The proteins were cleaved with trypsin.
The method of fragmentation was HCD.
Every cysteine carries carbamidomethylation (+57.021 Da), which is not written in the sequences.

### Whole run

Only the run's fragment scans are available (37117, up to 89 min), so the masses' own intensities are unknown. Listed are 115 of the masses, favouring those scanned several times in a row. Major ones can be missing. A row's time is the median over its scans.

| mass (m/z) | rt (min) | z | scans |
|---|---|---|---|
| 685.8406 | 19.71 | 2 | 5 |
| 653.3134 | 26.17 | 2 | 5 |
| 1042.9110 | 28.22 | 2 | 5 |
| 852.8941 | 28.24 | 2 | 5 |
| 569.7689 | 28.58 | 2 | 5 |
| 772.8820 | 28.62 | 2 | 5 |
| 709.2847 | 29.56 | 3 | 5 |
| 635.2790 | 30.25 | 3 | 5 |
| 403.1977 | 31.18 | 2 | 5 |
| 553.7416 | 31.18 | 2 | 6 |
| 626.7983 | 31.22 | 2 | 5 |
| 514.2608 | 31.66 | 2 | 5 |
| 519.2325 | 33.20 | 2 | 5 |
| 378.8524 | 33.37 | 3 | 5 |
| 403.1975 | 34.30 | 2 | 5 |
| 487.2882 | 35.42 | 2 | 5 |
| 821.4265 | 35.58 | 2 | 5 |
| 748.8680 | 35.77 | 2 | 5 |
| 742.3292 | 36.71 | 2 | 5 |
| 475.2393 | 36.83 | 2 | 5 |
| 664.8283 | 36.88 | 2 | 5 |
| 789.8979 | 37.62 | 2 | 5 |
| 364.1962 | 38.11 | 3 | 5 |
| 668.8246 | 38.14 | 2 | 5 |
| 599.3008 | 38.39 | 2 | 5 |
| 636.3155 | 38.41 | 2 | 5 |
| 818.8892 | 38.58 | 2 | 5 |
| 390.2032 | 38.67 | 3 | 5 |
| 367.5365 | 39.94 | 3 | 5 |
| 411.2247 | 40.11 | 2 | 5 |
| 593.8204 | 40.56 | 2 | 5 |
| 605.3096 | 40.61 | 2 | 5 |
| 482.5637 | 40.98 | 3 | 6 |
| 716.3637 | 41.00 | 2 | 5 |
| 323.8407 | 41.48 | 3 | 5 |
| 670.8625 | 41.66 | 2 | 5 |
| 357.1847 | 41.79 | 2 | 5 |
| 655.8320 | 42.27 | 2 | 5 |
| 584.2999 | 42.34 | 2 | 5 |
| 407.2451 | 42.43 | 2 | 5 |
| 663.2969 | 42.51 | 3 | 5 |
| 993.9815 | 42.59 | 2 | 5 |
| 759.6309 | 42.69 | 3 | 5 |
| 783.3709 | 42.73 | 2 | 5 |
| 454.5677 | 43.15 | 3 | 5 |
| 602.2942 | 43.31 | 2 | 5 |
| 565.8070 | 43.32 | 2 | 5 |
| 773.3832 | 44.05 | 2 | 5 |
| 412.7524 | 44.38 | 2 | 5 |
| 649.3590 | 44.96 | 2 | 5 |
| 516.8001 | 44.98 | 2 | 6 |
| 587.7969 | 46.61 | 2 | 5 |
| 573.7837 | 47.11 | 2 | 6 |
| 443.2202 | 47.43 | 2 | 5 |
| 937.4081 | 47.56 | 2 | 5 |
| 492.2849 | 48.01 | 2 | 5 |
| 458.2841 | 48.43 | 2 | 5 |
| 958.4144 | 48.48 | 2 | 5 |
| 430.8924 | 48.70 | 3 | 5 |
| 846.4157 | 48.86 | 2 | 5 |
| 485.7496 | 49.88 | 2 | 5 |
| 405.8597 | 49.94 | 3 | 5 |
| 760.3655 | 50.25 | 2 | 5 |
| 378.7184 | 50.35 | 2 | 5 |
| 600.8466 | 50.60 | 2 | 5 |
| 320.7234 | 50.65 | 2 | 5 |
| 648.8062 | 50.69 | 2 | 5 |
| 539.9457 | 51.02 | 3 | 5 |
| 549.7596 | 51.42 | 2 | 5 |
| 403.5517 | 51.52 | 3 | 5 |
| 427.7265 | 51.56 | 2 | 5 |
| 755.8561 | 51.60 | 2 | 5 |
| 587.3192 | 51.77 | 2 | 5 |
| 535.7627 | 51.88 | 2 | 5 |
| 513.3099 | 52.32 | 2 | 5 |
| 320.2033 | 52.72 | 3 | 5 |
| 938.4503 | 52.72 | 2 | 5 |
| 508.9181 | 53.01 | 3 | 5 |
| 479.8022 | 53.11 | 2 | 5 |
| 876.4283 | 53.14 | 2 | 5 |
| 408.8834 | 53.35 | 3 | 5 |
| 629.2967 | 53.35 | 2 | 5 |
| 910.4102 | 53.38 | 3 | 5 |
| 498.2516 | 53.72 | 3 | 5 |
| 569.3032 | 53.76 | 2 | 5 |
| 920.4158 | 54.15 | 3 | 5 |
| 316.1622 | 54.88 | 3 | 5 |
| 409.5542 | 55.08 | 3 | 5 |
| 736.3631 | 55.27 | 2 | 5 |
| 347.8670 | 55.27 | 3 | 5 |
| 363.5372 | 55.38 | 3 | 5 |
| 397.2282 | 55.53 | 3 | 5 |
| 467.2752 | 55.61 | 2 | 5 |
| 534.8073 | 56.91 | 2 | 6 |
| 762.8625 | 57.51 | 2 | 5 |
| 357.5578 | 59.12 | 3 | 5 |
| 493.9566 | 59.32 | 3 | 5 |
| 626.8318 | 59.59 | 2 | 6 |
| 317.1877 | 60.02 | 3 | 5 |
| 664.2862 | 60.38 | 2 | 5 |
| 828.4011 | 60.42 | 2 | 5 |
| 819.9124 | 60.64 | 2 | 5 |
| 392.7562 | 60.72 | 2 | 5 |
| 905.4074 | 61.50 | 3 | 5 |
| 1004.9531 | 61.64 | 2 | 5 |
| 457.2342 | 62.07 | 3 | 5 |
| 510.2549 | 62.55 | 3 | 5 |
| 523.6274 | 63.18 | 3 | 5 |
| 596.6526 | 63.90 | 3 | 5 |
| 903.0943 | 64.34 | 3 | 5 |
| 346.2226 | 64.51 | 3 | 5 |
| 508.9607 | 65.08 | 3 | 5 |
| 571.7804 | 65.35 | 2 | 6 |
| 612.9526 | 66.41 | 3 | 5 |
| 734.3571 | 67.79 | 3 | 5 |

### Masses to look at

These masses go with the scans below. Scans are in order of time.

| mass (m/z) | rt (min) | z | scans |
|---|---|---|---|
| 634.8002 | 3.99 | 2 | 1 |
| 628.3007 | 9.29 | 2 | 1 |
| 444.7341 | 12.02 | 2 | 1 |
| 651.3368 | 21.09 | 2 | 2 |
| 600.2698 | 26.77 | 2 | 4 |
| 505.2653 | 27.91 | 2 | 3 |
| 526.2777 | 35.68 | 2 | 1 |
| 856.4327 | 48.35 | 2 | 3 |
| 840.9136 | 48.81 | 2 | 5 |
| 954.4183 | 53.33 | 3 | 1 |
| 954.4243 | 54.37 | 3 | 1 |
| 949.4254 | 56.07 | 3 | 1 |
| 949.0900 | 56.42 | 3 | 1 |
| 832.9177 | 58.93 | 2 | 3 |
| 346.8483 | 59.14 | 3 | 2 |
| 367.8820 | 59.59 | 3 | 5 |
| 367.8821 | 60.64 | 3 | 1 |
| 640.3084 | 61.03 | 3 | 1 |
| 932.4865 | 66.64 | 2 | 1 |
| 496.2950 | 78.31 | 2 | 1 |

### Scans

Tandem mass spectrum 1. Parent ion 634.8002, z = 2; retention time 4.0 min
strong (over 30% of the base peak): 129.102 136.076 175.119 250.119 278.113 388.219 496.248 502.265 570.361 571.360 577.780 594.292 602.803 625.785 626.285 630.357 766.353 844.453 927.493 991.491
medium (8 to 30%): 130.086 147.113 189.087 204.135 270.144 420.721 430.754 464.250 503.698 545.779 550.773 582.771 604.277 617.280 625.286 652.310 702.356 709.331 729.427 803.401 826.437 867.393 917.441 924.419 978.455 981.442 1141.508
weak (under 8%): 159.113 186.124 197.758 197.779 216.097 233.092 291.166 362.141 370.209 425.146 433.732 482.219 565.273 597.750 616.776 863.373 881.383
Proposed peptide: STVNTGGSGSM(+15.99)VR
Confidence: secure
Runners-up: n/a
Assignments: 175.119 y1 | 189.087 b2 | 216.097 internal TGG | 270.144 b3-H2O | 482.219 y10-H2O^2 | 565.273 y5 | 582.771 y12-NH3^2 | 602.803 precursor-CH4SO^2 | 617.280 b7 | 625.785 precursor-H2O^2 | 626.285 precursor-NH3^2 | 652.310 y6 | 702.356 y8-CH4SO | 709.331 y7 | 766.353 y8 | 803.401 y9-CH4SO | 867.393 y9 | 917.441 y10-CH4SO | 981.442 y10

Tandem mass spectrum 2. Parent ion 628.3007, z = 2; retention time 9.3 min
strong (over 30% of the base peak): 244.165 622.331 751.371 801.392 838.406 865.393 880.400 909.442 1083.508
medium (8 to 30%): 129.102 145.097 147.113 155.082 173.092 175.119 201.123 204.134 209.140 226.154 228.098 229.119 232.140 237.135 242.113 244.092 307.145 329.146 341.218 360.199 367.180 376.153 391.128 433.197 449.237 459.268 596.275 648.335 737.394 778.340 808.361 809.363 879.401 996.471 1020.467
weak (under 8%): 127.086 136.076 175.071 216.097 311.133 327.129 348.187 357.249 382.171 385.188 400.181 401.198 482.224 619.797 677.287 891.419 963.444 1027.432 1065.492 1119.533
Proposed peptide: ATSSASEYVQGR
Confidence: secure
Runners-up: n/a
Assignments: 136.076 imm(Y) | 145.097 a2 | 155.082 b2-H2O | 173.092 b2 | 175.071 internal SS | 175.119 y1 | 232.140 y2 | 242.113 b3-H2O | 329.146 b4-H2O | 360.199 y3 | 400.181 b5-H2O | 459.268 y4 | 622.331 y5 | 751.371 y6 | 838.406 y7 | 909.442 y8 | 996.471 y9 | 1065.492 y10-H2O | 1083.508 y10

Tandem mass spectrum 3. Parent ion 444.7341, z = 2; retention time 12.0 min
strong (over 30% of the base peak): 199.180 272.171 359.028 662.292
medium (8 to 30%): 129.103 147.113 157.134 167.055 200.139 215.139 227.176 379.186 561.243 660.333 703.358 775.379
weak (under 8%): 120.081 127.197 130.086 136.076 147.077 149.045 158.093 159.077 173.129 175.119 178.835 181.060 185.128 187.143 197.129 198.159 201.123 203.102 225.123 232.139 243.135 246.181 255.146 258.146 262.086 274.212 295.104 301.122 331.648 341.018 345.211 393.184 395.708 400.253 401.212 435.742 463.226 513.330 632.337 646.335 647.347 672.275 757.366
Proposed peptide: LLTCEPR
Confidence: secure
Runners-up: n/a
Assignments: 158.093 y1-NH3 | 175.119 y1 | 187.143 internal LT-CO | 197.129 internal LT-H2O | 199.180 a2 | 215.139 internal LT | 227.176 b2 | 255.146 y2-NH3 | 262.086 internal TC | 272.171 y2 | 331.648 y5^2 | 379.186 y6-H2O^2 | 401.212 y3 | 561.243 y4 | 662.292 y5 | 757.366 y6-H2O | 775.379 y6

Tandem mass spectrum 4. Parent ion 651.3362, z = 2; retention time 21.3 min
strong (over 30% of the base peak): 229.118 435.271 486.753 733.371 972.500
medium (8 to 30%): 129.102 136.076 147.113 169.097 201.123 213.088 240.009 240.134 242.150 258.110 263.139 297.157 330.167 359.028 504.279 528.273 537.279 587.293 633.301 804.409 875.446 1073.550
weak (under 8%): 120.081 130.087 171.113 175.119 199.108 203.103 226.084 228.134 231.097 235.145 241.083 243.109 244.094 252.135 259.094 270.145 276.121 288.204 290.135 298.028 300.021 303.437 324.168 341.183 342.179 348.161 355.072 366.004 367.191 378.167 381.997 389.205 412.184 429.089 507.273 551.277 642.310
Proposed peptide: VETPAAPESTTAK
Confidence: secure
Runners-up: n/a
Assignments: 129.102 y1-H2O | 130.087 y1-NH3 | 147.113 y1 | 201.123 a2 | 229.118 b2 | 240.134 internal PAA | 252.135 internal TPA-H2O | 270.145 internal TPA | 290.135 internal STT | 330.167 b3 | 341.183 internal TPAA | 367.191 y7^2 | 486.753 y10^2 | 507.273 y5 | 528.273 y11-H2O^2 | 537.279 y11^2 | 551.277 b6-H2O | 733.371 y7 | 804.409 y8 | 875.446 y9 | 972.500 y10 | 1073.550 y11

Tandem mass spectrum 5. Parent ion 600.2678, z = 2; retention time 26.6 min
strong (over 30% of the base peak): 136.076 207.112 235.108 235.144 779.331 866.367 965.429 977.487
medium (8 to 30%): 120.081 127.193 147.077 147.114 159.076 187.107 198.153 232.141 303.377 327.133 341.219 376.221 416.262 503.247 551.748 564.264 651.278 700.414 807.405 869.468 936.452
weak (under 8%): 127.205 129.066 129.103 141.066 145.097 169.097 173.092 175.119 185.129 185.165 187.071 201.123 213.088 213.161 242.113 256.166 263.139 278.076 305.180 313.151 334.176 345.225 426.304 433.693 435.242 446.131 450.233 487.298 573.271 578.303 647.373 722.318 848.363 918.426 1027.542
Proposed peptide: SFVSGACDASAK
Confidence: probable
Runners-up: n/a
Assignments: 120.081 imm(F) | 129.066 internal GA | 129.103 y1-H2O | 141.066 internal AS-H2O | 147.114 y1 | 159.076 internal AS | 169.097 internal VS-H2O | 187.071 internal DA | 187.107 internal VS | 201.123 y2-NH3 | 207.112 a2 | 235.108 b2 | 305.180 y3 | 334.176 b3 | 376.221 y4 | 433.693 y9^2 | 651.278 y6 | 722.318 y7 | 779.331 y8 | 848.363 y9-H2O | 866.367 y9 | 965.429 y10

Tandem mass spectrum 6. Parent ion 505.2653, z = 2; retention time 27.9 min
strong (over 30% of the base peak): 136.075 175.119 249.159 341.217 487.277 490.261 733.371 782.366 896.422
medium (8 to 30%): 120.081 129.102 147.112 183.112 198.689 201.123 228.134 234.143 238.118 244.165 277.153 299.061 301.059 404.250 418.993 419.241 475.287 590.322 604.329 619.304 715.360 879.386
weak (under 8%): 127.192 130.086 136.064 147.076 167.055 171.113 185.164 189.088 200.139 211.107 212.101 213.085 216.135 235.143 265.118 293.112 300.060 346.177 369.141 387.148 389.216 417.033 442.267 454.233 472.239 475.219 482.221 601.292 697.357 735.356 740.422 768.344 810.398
Proposed peptide: LYEEAGISK
Confidence: secure
Runners-up: n/a
Assignments: 129.102 y1-H2O | 130.086 y1-NH3 | 136.075 imm(Y) | 147.112 y1 | 171.113 internal GI | 183.112 internal IS-H2O | 201.123 internal IS | 216.135 y2-H2O | 234.143 y2 | 249.159 a2 | 265.118 internal YE-CO | 277.153 b2 | 293.112 internal YE | 387.148 internal EEAG | 404.250 y4 | 475.287 y5 | 604.329 y6 | 715.360 y7-H2O | 733.371 y7 | 896.422 y8

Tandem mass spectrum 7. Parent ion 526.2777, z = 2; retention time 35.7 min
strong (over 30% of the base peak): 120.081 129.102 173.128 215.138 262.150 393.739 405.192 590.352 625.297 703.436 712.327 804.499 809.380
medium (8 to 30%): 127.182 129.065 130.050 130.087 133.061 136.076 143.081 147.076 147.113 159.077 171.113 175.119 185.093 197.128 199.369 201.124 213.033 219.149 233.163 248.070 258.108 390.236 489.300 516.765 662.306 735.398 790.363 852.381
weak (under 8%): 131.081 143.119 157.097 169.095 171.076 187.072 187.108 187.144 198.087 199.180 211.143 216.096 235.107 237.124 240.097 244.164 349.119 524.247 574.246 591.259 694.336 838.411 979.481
Proposed peptide: SCTLTVSGVK
Confidence: probable
Runners-up: n/a
Assignments: 129.102 y1-H2O | 130.087 y1-NH3 | 147.113 y1 | 248.070 b2 | 349.119 b3 | 390.236 y4 | 393.739 y8-H2O^2 | 489.300 y5 | 590.352 y6 | 703.436 y7

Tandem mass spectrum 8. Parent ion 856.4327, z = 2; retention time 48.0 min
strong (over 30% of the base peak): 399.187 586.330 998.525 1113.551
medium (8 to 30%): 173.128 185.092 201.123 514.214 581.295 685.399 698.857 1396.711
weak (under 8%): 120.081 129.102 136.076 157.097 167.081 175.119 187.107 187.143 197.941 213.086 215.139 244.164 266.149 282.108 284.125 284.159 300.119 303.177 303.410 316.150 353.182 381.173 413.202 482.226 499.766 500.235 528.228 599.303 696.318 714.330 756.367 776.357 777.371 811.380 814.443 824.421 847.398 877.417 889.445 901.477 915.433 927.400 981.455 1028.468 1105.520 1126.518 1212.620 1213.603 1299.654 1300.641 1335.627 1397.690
Proposed peptide: SLDPSVDPSEVPSVQR
Confidence: secure
Runners-up: n/a
Assignments: 157.097 internal PS-CO | 167.081 internal PS-H2O | 173.128 a2 | 175.119 y1 | 185.092 internal PS | 187.107 internal SV | 201.123 b2 | 213.086 internal DP | 266.149 internal PSV-H2O | 282.108 internal DPS-H2O | 284.159 internal PSV | 300.119 internal DPS | 303.177 y2 | 316.150 b3 | 399.187 internal DPSV | 413.202 b4 | 482.226 b5-H2O | 499.766 y9^2 | 500.235 b5 | 581.295 b6-H2O | 586.330 y5 | 599.303 b6 | 685.399 y6 | 696.318 b7-H2O | 698.857 y13^2 | 714.330 b7 | 756.367 y14^2 | 811.380 b8 | 814.443 y7 | 901.477 y8 | 998.525 y9 | 1113.551 y10 | 1126.518 b11 | 1212.620 y11 | 1299.654 y12 | 1396.711 y13

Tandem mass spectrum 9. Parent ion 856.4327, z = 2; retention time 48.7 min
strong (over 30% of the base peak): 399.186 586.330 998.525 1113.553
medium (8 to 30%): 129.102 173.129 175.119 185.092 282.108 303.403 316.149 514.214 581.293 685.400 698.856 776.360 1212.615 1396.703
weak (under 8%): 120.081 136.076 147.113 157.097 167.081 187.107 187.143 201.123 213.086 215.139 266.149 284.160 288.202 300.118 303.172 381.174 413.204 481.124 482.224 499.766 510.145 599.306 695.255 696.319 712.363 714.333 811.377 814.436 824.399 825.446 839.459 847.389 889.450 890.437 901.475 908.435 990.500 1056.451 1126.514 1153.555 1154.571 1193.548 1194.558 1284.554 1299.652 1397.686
The same precursor as scan 8. The peaks in common include scan 8's y8, y9, y9^2, y10, y11, y12, y13 and y13^2.
Proposed peptide: SLDPSVDPSEVPSVQR
Confidence: secure
Runners-up: n/a
Assignments: 157.097 internal PS-CO | 167.081 internal PS-H2O | 173.129 a2 | 175.119 y1 | 185.092 internal PS | 187.107 internal SV | 201.123 b2 | 213.086 internal DP | 266.149 internal PSV-H2O | 282.108 internal DPS-H2O | 284.160 internal PSV | 300.118 internal DPS | 303.172 y2 | 316.149 b3 | 399.186 internal DPSV | 413.204 b4 | 482.224 b5-H2O | 499.766 y9^2 | 581.293 b6-H2O | 586.330 y5 | 599.306 b6 | 685.400 y6 | 696.319 b7-H2O | 698.856 y13^2 | 714.333 b7 | 811.377 b8 | 814.436 y7 | 901.475 y8 | 998.525 y9 | 1113.553 y10 | 1126.514 b11 | 1212.615 y11 | 1299.652 y12 | 1396.703 y13

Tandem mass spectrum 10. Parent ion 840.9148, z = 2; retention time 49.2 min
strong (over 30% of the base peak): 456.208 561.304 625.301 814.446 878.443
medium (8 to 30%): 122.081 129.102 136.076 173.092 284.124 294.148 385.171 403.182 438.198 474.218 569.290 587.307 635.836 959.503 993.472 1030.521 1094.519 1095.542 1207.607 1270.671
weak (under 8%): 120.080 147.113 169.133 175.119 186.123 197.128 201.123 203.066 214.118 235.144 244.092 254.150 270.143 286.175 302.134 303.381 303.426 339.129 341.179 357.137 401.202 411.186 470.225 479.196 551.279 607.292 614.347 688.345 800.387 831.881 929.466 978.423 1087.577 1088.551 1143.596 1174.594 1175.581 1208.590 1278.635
Proposed peptide: DSVTAITDPGVPAYM(+15.99)K
Confidence: secure
Runners-up: n/a
Assignments: 129.102 y1-H2O | 136.076 imm(Y) | 147.113 y1 | 169.133 internal VP-CO | 173.092 internal TA | 197.128 internal VP | 201.123 internal VT | 203.066 b2 | 254.150 internal PGV | 284.124 b3-H2O | 286.175 internal TAI | 294.148 y2 | 302.134 b3 | 385.171 b4-H2O | 401.202 internal AITD | 403.182 b4 | 456.208 b5-H2O | 474.218 b5 | 479.196 internal PAYM(+15.99) | 561.304 y5-CH4SO | 569.290 b6-H2O | 587.307 b6 | 625.301 y5 | 688.345 b7 | 814.446 y8-CH4SO | 878.443 y8 | 929.466 y9-CH4SO | 993.472 y9 | 1030.521 y10-CH4SO | 1094.519 y10 | 1207.607 y11 | 1278.635 y12

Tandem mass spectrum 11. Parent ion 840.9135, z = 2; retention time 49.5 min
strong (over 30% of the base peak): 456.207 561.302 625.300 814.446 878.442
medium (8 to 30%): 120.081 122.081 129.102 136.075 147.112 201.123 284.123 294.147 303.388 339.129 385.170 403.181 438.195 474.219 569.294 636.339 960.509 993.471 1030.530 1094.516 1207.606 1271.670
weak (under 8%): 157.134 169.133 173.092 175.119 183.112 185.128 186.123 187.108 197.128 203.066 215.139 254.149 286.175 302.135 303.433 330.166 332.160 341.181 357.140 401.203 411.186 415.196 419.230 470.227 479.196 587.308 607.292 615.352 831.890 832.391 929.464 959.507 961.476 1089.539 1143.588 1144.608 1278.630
The same precursor as scan 10 and at about the same time. The peaks in common include that scan's y1, y2, y5, y8, y9, y10, y11 and y12.
Proposed peptide: DSVTAITDPGVPAYM(+15.99)K
Confidence: secure
Runners-up: n/a
Assignments: 129.102 y1-H2O | 136.075 imm(Y) | 147.112 y1 | 157.134 internal AI-CO | 169.133 internal VP-CO | 173.092 internal TA | 183.112 internal VT-H2O | 185.128 internal AI | 187.108 internal SV | 197.128 internal VP | 201.123 internal VT | 203.066 b2 | 215.139 internal IT | 254.149 internal PGV | 284.123 b3-H2O | 286.175 internal TAI | 294.147 y2 | 302.135 b3 | 330.166 internal ITD | 332.160 internal PAY | 385.170 b4-H2O | 401.203 internal AITD | 403.181 b4 | 456.207 b5-H2O | 474.219 b5 | 479.196 internal PAYM(+15.99) | 561.302 y5-CH4SO | 569.294 b6-H2O | 587.308 b6 | 625.300 y5 | 814.446 y8-CH4SO | 832.391 precursor-NH3^2 | 878.442 y8 | 993.471 y9 | 1094.516 y10 | 1207.606 y11 | 1278.630 y12

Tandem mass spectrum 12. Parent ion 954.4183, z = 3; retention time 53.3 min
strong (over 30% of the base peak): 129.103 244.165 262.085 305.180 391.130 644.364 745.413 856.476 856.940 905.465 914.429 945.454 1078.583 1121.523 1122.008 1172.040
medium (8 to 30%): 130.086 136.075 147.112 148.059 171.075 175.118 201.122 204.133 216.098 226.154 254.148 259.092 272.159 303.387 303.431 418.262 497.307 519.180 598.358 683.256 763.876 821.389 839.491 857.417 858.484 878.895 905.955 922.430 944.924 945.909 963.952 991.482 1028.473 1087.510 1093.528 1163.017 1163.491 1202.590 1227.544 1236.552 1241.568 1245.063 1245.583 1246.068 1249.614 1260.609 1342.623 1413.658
Proposed peptide: M(+15.99)NEQTGEEVADDSGYENHGLATGPVPK
Confidence: secure
Runners-up: n/a
Assignments: 129.103 y1-H2O | 130.086 y1-NH3 | 136.075 imm(Y) | 147.112 y1 | 226.154 y2-H2O | 244.165 y2 | 254.148 internal GPV | 262.085 b2 | 391.130 b3 | 497.307 y5 | 519.180 b4 | 598.358 y6 | 763.876 y15^2 | 821.389 y16^2 | 839.491 y9 | 878.895 y17^2 | 914.429 y18^2 | 963.952 y19^2 | 1028.473 y20^2 | 1121.523 y22^2 | 1163.017 y23-H2O^2 | 1172.040 y23^2 | 1227.544 y24-NH3^2

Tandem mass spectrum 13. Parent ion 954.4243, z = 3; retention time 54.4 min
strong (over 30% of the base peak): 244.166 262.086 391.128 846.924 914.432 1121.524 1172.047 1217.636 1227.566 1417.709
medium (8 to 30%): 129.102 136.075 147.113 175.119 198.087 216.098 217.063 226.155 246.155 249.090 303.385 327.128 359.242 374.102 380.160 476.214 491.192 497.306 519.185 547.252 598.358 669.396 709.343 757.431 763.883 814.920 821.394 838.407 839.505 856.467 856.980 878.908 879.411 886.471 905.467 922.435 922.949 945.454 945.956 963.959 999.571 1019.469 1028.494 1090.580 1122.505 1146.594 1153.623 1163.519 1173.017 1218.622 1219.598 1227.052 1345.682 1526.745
The same precursor as scan 12. The peaks in common include scan 12's y15^2, y16^2, y17^2, y18^2, y19^2, y20^2, y22^2 and y23^2.
Proposed peptide: M(+15.99)NEQTGEEVADDSGYENHGLATGPVPK
Confidence: secure
Runners-up: n/a
Assignments: 129.102 y1-H2O | 136.075 imm(Y) | 147.113 y1 | 198.087 b2-CH4SO | 226.155 y2-H2O | 244.166 y2 | 262.086 b2 | 327.128 b3-CH4SO | 374.102 b3-NH3 | 391.128 b3 | 491.192 a4 | 497.306 y5 | 519.185 b4 | 598.358 y6 | 669.396 y7 | 763.883 y15^2 | 821.394 y16^2 | 839.505 y9 | 878.908 y17^2 | 879.411 y17^2 M+1 | 914.432 y18^2 | 963.959 y19^2 | 1019.469 y20-H2O^2 | 1028.494 y20^2 | 1090.580 y11 | 1121.524 y22^2 | 1163.519 y23-NH3^2 | 1172.047 y23^2 | 1227.052 y24-H2O^2 | 1227.566 y24-NH3^2 | 1526.745 y15

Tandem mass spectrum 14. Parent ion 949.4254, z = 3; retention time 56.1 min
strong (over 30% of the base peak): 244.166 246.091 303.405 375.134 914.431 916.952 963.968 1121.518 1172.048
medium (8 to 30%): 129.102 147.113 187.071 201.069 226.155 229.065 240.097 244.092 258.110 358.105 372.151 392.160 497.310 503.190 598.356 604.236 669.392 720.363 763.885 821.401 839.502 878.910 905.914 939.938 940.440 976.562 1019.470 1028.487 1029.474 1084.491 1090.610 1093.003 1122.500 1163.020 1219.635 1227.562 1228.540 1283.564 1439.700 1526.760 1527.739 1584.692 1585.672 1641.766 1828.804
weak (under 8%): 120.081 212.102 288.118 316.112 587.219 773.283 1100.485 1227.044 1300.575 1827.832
Proposed peptide: MNEQTGEEVADDSGYENHGLATGPVPK selected as M+1
Confidence: secure
Runners-up: n/a
Assignments: 129.102 y1-H2O | 147.113 y1 | 187.071 internal GE | 226.155 y2-H2O | 229.065 b2-NH3 | 240.097 internal EQ-H2O | 244.092 internal NE | 244.166 y2 | 246.091 b2 | 258.110 internal EQ | 288.118 internal TGE | 316.112 internal GEE | 358.105 b3-NH3 | 372.151 internal NEQ | 375.134 b3 | 497.310 y5 | 503.190 b4 | 587.219 b5-NH3 | 598.356 y6 | 604.236 b5 | 669.392 y7 | 720.363 y14^2 | 763.885 y15^2 | 773.283 b7-NH3 | 821.401 y16^2 | 839.502 y9 | 878.910 y17^2 | 905.914 y18-NH3^2 | 914.431 y18^2 | 963.968 y19^2 | 976.562 y10 | 1019.470 y20-H2O^2 | 1028.487 y20^2 | 1084.491 y21-NH3^2 | 1090.610 y11 | 1093.003 y21^2 | 1121.518 y22^2 | 1163.020 y23-H2O^2 | 1172.048 y23^2 | 1219.635 y12 | 1227.044 y24-H2O^2 | 1227.562 y24-NH3^2 | 1300.575 y25^2 | 1439.700 y14 | 1526.760 y15 | 1641.766 y16 | 1827.832 y18

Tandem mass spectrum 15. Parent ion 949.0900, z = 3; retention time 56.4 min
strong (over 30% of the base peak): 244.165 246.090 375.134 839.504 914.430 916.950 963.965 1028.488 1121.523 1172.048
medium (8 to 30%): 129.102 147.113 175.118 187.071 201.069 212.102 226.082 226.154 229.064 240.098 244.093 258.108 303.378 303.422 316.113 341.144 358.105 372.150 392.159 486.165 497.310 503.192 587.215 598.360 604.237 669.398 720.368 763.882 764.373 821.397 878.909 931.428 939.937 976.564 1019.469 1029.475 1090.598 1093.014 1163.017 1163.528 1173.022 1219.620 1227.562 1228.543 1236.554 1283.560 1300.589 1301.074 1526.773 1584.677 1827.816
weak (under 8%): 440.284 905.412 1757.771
Relative to scan 12, this peptide measures about 15.98 Da lighter. Recurring here: scan 12's y15^2, y16^2, y17^2, y18^2, y19^2, y20^2, y22^2 and y23^2. Shifted by that mass: scan 12's b4 to 503.192.
Proposed peptide: MNEQTGEEVADDSGYENHGLATGPVPK
Confidence: secure
Runners-up: n/a
Assignments: 129.102 y1-H2O | 147.113 y1 | 187.071 internal GE | 226.082 internal NE-H2O | 226.154 y2-H2O | 229.064 b2-NH3 | 240.098 internal EQ-H2O | 244.093 internal NE | 244.165 y2 | 246.090 b2 | 258.108 internal EQ | 316.113 internal GEE | 358.105 b3-NH3 | 372.150 internal NEQ | 375.134 b3 | 440.284 y4 | 486.165 b4-NH3 | 497.310 y5 | 503.192 b4 | 587.215 b5-NH3 | 598.360 y6 | 604.237 b5 | 669.398 y7 | 720.368 y14^2 | 763.882 y15^2 | 821.397 y16^2 | 839.504 y9 | 878.909 y17^2 | 905.412 y18-H2O^2 | 914.430 y18^2 | 963.965 y19^2 | 976.564 y10 | 1019.469 y20-H2O^2 | 1028.488 y20^2 | 1090.598 y11 | 1093.014 y21^2 | 1121.523 y22^2 | 1163.017 y23-H2O^2 | 1163.528 y23-NH3^2 | 1172.048 y23^2 | 1219.620 y12 | 1227.562 y24-NH3^2 | 1300.589 y25^2 | 1526.773 y15 | 1827.816 y18

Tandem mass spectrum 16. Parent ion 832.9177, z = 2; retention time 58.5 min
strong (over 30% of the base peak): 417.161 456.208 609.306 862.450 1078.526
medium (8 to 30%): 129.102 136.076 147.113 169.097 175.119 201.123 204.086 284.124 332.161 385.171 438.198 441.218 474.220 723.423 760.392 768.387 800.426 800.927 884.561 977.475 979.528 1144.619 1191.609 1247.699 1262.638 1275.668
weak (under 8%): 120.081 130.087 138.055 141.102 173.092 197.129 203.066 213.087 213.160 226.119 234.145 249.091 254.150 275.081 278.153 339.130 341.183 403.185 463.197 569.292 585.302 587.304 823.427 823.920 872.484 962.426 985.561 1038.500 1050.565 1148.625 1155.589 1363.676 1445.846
Compared with scan 11, the neutral mass is about 15.99 Da lighter. Recurring here: scan 11's b2, b4, b5, b6 and y1. Moved by the same mass: scan 11's y2 to 278.153, y5 to 609.306, y8 to 862.450, y9 to 977.475, y10 to 1078.526.
Proposed peptide: DSVTAITDPGVPAYMK
Confidence: secure
Runners-up: n/a
Assignments: 129.102 y1-H2O | 130.087 y1-NH3 | 136.076 imm(Y) | 141.102 internal PA-CO | 147.113 y1 | 169.097 internal PA | 173.092 internal TA | 197.129 internal VP | 201.123 internal VT | 203.066 b2 | 213.087 internal DP | 254.150 internal PGV | 278.153 y2 | 284.124 b3-H2O | 332.161 internal PAY | 385.171 b4-H2O | 403.185 b4 | 441.218 y3 | 456.208 b5-H2O | 474.220 b5 | 569.292 b6-H2O | 585.302 internal PGVPAY | 587.304 b6 | 609.306 y5 | 862.450 y8 | 977.475 y9 | 1078.526 y10 | 1191.609 y11 | 1262.638 y12

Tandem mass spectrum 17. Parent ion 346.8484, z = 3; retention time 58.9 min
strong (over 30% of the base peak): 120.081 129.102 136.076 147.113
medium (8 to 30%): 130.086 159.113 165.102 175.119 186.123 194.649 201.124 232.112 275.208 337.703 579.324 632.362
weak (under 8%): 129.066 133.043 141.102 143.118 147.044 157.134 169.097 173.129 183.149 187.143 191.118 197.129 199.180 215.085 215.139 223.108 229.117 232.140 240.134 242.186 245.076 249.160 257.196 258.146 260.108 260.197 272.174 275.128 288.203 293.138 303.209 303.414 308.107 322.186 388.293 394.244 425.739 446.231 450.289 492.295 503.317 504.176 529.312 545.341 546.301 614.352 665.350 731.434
Proposed peptide: FCVEDLKK
Confidence: secure
Runners-up: n/a
Assignments: 120.081 imm(F) | 129.102 y1-H2O | 130.086 y1-NH3 | 133.043 imm(C(cam)) | 147.113 y1 | 194.649 y3^2 | 257.196 y2-H2O | 275.208 y2 | 308.107 b2 | 388.293 y3 | 446.231 y7^2 | 503.317 y4 | 504.176 internal CVED | 614.352 y5-H2O | 632.362 y5 | 731.434 y6

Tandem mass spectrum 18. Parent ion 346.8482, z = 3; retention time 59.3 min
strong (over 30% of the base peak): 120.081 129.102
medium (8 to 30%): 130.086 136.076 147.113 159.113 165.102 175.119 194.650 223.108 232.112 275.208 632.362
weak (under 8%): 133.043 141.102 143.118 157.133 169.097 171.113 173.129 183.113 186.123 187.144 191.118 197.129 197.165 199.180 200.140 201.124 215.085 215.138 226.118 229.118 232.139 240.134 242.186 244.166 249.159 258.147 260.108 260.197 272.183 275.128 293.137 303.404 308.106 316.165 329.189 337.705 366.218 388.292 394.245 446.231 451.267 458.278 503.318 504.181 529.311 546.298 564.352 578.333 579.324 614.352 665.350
The same precursor as scan 17 and at about the same time. Shared peaks include that scan's b2, y1, y2, y3, y3^2, y4, y5 and y7^2.
Proposed peptide: FCVEDLKK
Confidence: secure
Runners-up: n/a
Assignments: 120.081 imm(F) | 129.102 y1-H2O | 130.086 y1-NH3 | 133.043 imm(C(cam)) | 147.113 y1 | 194.650 y3^2 | 275.208 y2 | 308.106 b2 | 366.218 y6^2 | 388.292 y3 | 446.231 y7^2 | 503.318 y4 | 614.352 y5-H2O | 632.362 y5

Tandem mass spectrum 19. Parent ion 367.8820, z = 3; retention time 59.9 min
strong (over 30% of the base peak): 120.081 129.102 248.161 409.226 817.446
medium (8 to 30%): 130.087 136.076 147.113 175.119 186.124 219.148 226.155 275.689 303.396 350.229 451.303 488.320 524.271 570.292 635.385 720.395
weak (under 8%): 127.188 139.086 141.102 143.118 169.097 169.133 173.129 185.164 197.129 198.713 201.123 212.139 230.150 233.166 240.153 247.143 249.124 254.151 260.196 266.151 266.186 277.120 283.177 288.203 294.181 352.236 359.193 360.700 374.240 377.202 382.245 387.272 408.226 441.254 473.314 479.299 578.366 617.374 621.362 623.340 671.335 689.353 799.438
Proposed peptide: VGKPPVFETK
Confidence: secure
Runners-up: n/a
Assignments: 120.081 imm(F) | 129.102 a2 | 130.087 y1-NH3 | 139.086 b2-H2O | 147.113 y1 | 169.133 internal PV-CO | 186.124 internal GK | 197.129 internal PV | 219.148 internal VF-CO | 226.155 internal KP | 230.150 y2-H2O | 240.153 b5^2 | 247.143 internal VF | 248.161 y2 | 249.124 internal FE-CO | 277.120 internal FE | 283.177 internal GKP | 294.181 internal PPV | 359.193 y3-H2O | 360.700 y6^2 | 377.202 y3 | 382.245 b4 | 409.226 y7^2 | 451.303 a5 | 479.299 b5 | 524.271 y4 | 570.292 internal PPVFE | 578.366 b6 | 623.340 y5 | 671.335 internal PPVFET | 720.395 y6 | 799.438 y7-H2O | 817.446 y7

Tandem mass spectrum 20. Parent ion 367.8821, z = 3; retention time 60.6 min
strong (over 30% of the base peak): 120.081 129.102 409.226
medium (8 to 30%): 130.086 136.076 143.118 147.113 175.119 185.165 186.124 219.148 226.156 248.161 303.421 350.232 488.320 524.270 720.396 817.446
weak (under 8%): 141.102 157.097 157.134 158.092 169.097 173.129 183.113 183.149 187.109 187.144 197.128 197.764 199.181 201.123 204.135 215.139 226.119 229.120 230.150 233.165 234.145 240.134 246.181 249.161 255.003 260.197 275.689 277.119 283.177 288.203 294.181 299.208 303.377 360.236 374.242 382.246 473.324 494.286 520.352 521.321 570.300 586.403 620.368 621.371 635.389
The same precursor as scan 19. Shared peaks include that scan's b4, y1, y2, y4, y6, y7 and y7^2.
Proposed peptide: VGKPPVFETK
Confidence: secure
Runners-up: n/a
Assignments: 120.081 imm(F) | 129.102 a2 | 130.086 y1-NH3 | 147.113 y1 | 157.097 b2 | 183.113 b4-NH3^2 | 186.124 internal GK | 197.128 internal PV | 226.156 internal KP | 230.150 y2-H2O | 248.161 y2 | 277.119 internal FE | 283.177 internal GKP | 294.181 internal PPV | 382.246 b4 | 409.226 y7^2 | 524.270 y4 | 720.396 y6 | 817.446 y7

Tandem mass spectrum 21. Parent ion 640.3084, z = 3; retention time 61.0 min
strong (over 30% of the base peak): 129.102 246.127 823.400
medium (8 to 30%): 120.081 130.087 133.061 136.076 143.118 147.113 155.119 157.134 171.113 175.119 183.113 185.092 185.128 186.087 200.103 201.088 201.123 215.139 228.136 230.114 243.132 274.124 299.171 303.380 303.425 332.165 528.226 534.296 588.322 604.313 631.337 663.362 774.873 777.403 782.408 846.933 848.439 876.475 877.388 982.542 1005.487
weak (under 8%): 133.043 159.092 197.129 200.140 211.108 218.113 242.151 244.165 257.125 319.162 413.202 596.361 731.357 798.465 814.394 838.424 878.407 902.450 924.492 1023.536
Proposed peptide: CIPSLDDIKTEGEDQAK
Confidence: probable
Runners-up: n/a
Assignments: 129.102 y1-H2O | 130.087 y1-NH3 | 133.043 a1 | 147.113 y1 | 200.140 y2-H2O | 201.123 y2-NH3 | 246.127 a2 | 274.124 b2 | 413.202 internal PSLD | 528.226 internal PSLDD | 731.357 y13^2 | 774.873 y14^2 | 814.394 y15-H2O^2 | 823.400 y15^2 | 877.388 y8 | 1005.487 y9

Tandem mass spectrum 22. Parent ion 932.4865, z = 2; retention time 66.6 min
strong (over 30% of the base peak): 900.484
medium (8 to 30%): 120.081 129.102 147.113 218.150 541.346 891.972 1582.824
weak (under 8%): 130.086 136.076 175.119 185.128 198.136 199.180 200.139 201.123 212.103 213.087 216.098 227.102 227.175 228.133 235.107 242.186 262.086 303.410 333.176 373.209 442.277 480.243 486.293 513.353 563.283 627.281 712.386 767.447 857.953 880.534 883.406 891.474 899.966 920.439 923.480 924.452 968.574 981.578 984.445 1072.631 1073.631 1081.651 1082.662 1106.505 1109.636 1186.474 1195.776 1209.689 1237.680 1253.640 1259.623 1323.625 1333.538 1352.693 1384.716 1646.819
Proposed peptide: RALTVPELTQQM(+15.99)FDAK
Confidence: secure
Runners-up: n/a
Assignments: 120.081 imm(F) | 129.102 y1-H2O | 130.086 y1-NH3 | 147.113 y1 | 200.139 y2-H2O | 201.123 y2-NH3 | 218.150 y2 | 333.176 y3 | 442.277 b4 | 480.243 y4 | 513.353 a5 | 541.346 b5 | 563.283 y5-CH4SO | 627.281 y5 | 767.447 b7 | 880.534 b8 | 883.406 y7 | 900.484 precursor-CH4SO^2 | 923.480 precursor-H2O^2 | 981.578 b9 | 984.445 y8 | 1109.636 b10 | 1209.689 a11 | 1237.680 b11 | 1259.623 y11-CH4SO | 1323.625 y11 | 1384.716 b12 | 1582.824 b14-CH4SO | 1646.819 b14

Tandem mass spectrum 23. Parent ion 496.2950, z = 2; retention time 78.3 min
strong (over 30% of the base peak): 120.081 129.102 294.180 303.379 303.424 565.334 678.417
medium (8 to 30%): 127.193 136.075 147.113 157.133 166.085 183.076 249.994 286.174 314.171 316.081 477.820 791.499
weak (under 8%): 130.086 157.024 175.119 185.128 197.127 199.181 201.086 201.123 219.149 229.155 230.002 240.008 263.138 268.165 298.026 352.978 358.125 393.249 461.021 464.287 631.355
Proposed peptide: (+42.01)-SAIITAVFK
Confidence: secure
Runners-up: n/a
Assignments: 120.081 imm(F) | 129.102 y1-H2O | 130.086 y1-NH3 | 147.113 y1 | 157.133 internal AI-CO | 183.076 b2-H2O | 185.128 internal AI | 201.086 b2 | 286.174 a3 | 294.180 y2 | 314.171 b3 | 393.249 y3 | 464.287 y4 | 565.334 y5 | 678.417 y6 | 791.499 y7

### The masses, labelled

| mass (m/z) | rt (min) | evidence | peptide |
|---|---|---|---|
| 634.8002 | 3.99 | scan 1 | STVNTGGSGSM(+15.99)VR |
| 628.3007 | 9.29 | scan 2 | ATSSASEYVQGR |
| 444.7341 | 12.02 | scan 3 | LLTCEPR |
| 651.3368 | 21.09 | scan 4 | VETPAAPESTTAK |
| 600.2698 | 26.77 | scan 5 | SFVSGACDASAK |
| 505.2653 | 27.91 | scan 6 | LYEEAGISK |
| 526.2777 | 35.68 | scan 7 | SCTLTVSGVK |
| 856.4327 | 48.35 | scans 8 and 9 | SLDPSVDPSEVPSVQR |
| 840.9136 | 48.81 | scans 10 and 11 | DSVTAITDPGVPAYM(+15.99)K |
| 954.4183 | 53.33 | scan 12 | M(+15.99)NEQTGEEVADDSGYENHGLATGPVPK |
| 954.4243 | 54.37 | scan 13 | M(+15.99)NEQTGEEVADDSGYENHGLATGPVPK |
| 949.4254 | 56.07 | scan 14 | MNEQTGEEVADDSGYENHGLATGPVPK selected as M+1 |
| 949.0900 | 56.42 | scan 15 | MNEQTGEEVADDSGYENHGLATGPVPK |
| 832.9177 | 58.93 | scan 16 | DSVTAITDPGVPAYMK |
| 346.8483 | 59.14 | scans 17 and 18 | FCVEDLKK |
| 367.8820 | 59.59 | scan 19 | VGKPPVFETK |
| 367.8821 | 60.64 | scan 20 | VGKPPVFETK |
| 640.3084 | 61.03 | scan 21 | CIPSLDDIKTEGEDQAK |
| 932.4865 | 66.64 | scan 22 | RALTVPELTQQM(+15.99)FDAK |
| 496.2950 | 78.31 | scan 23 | (+42.01)-SAIITAVFK |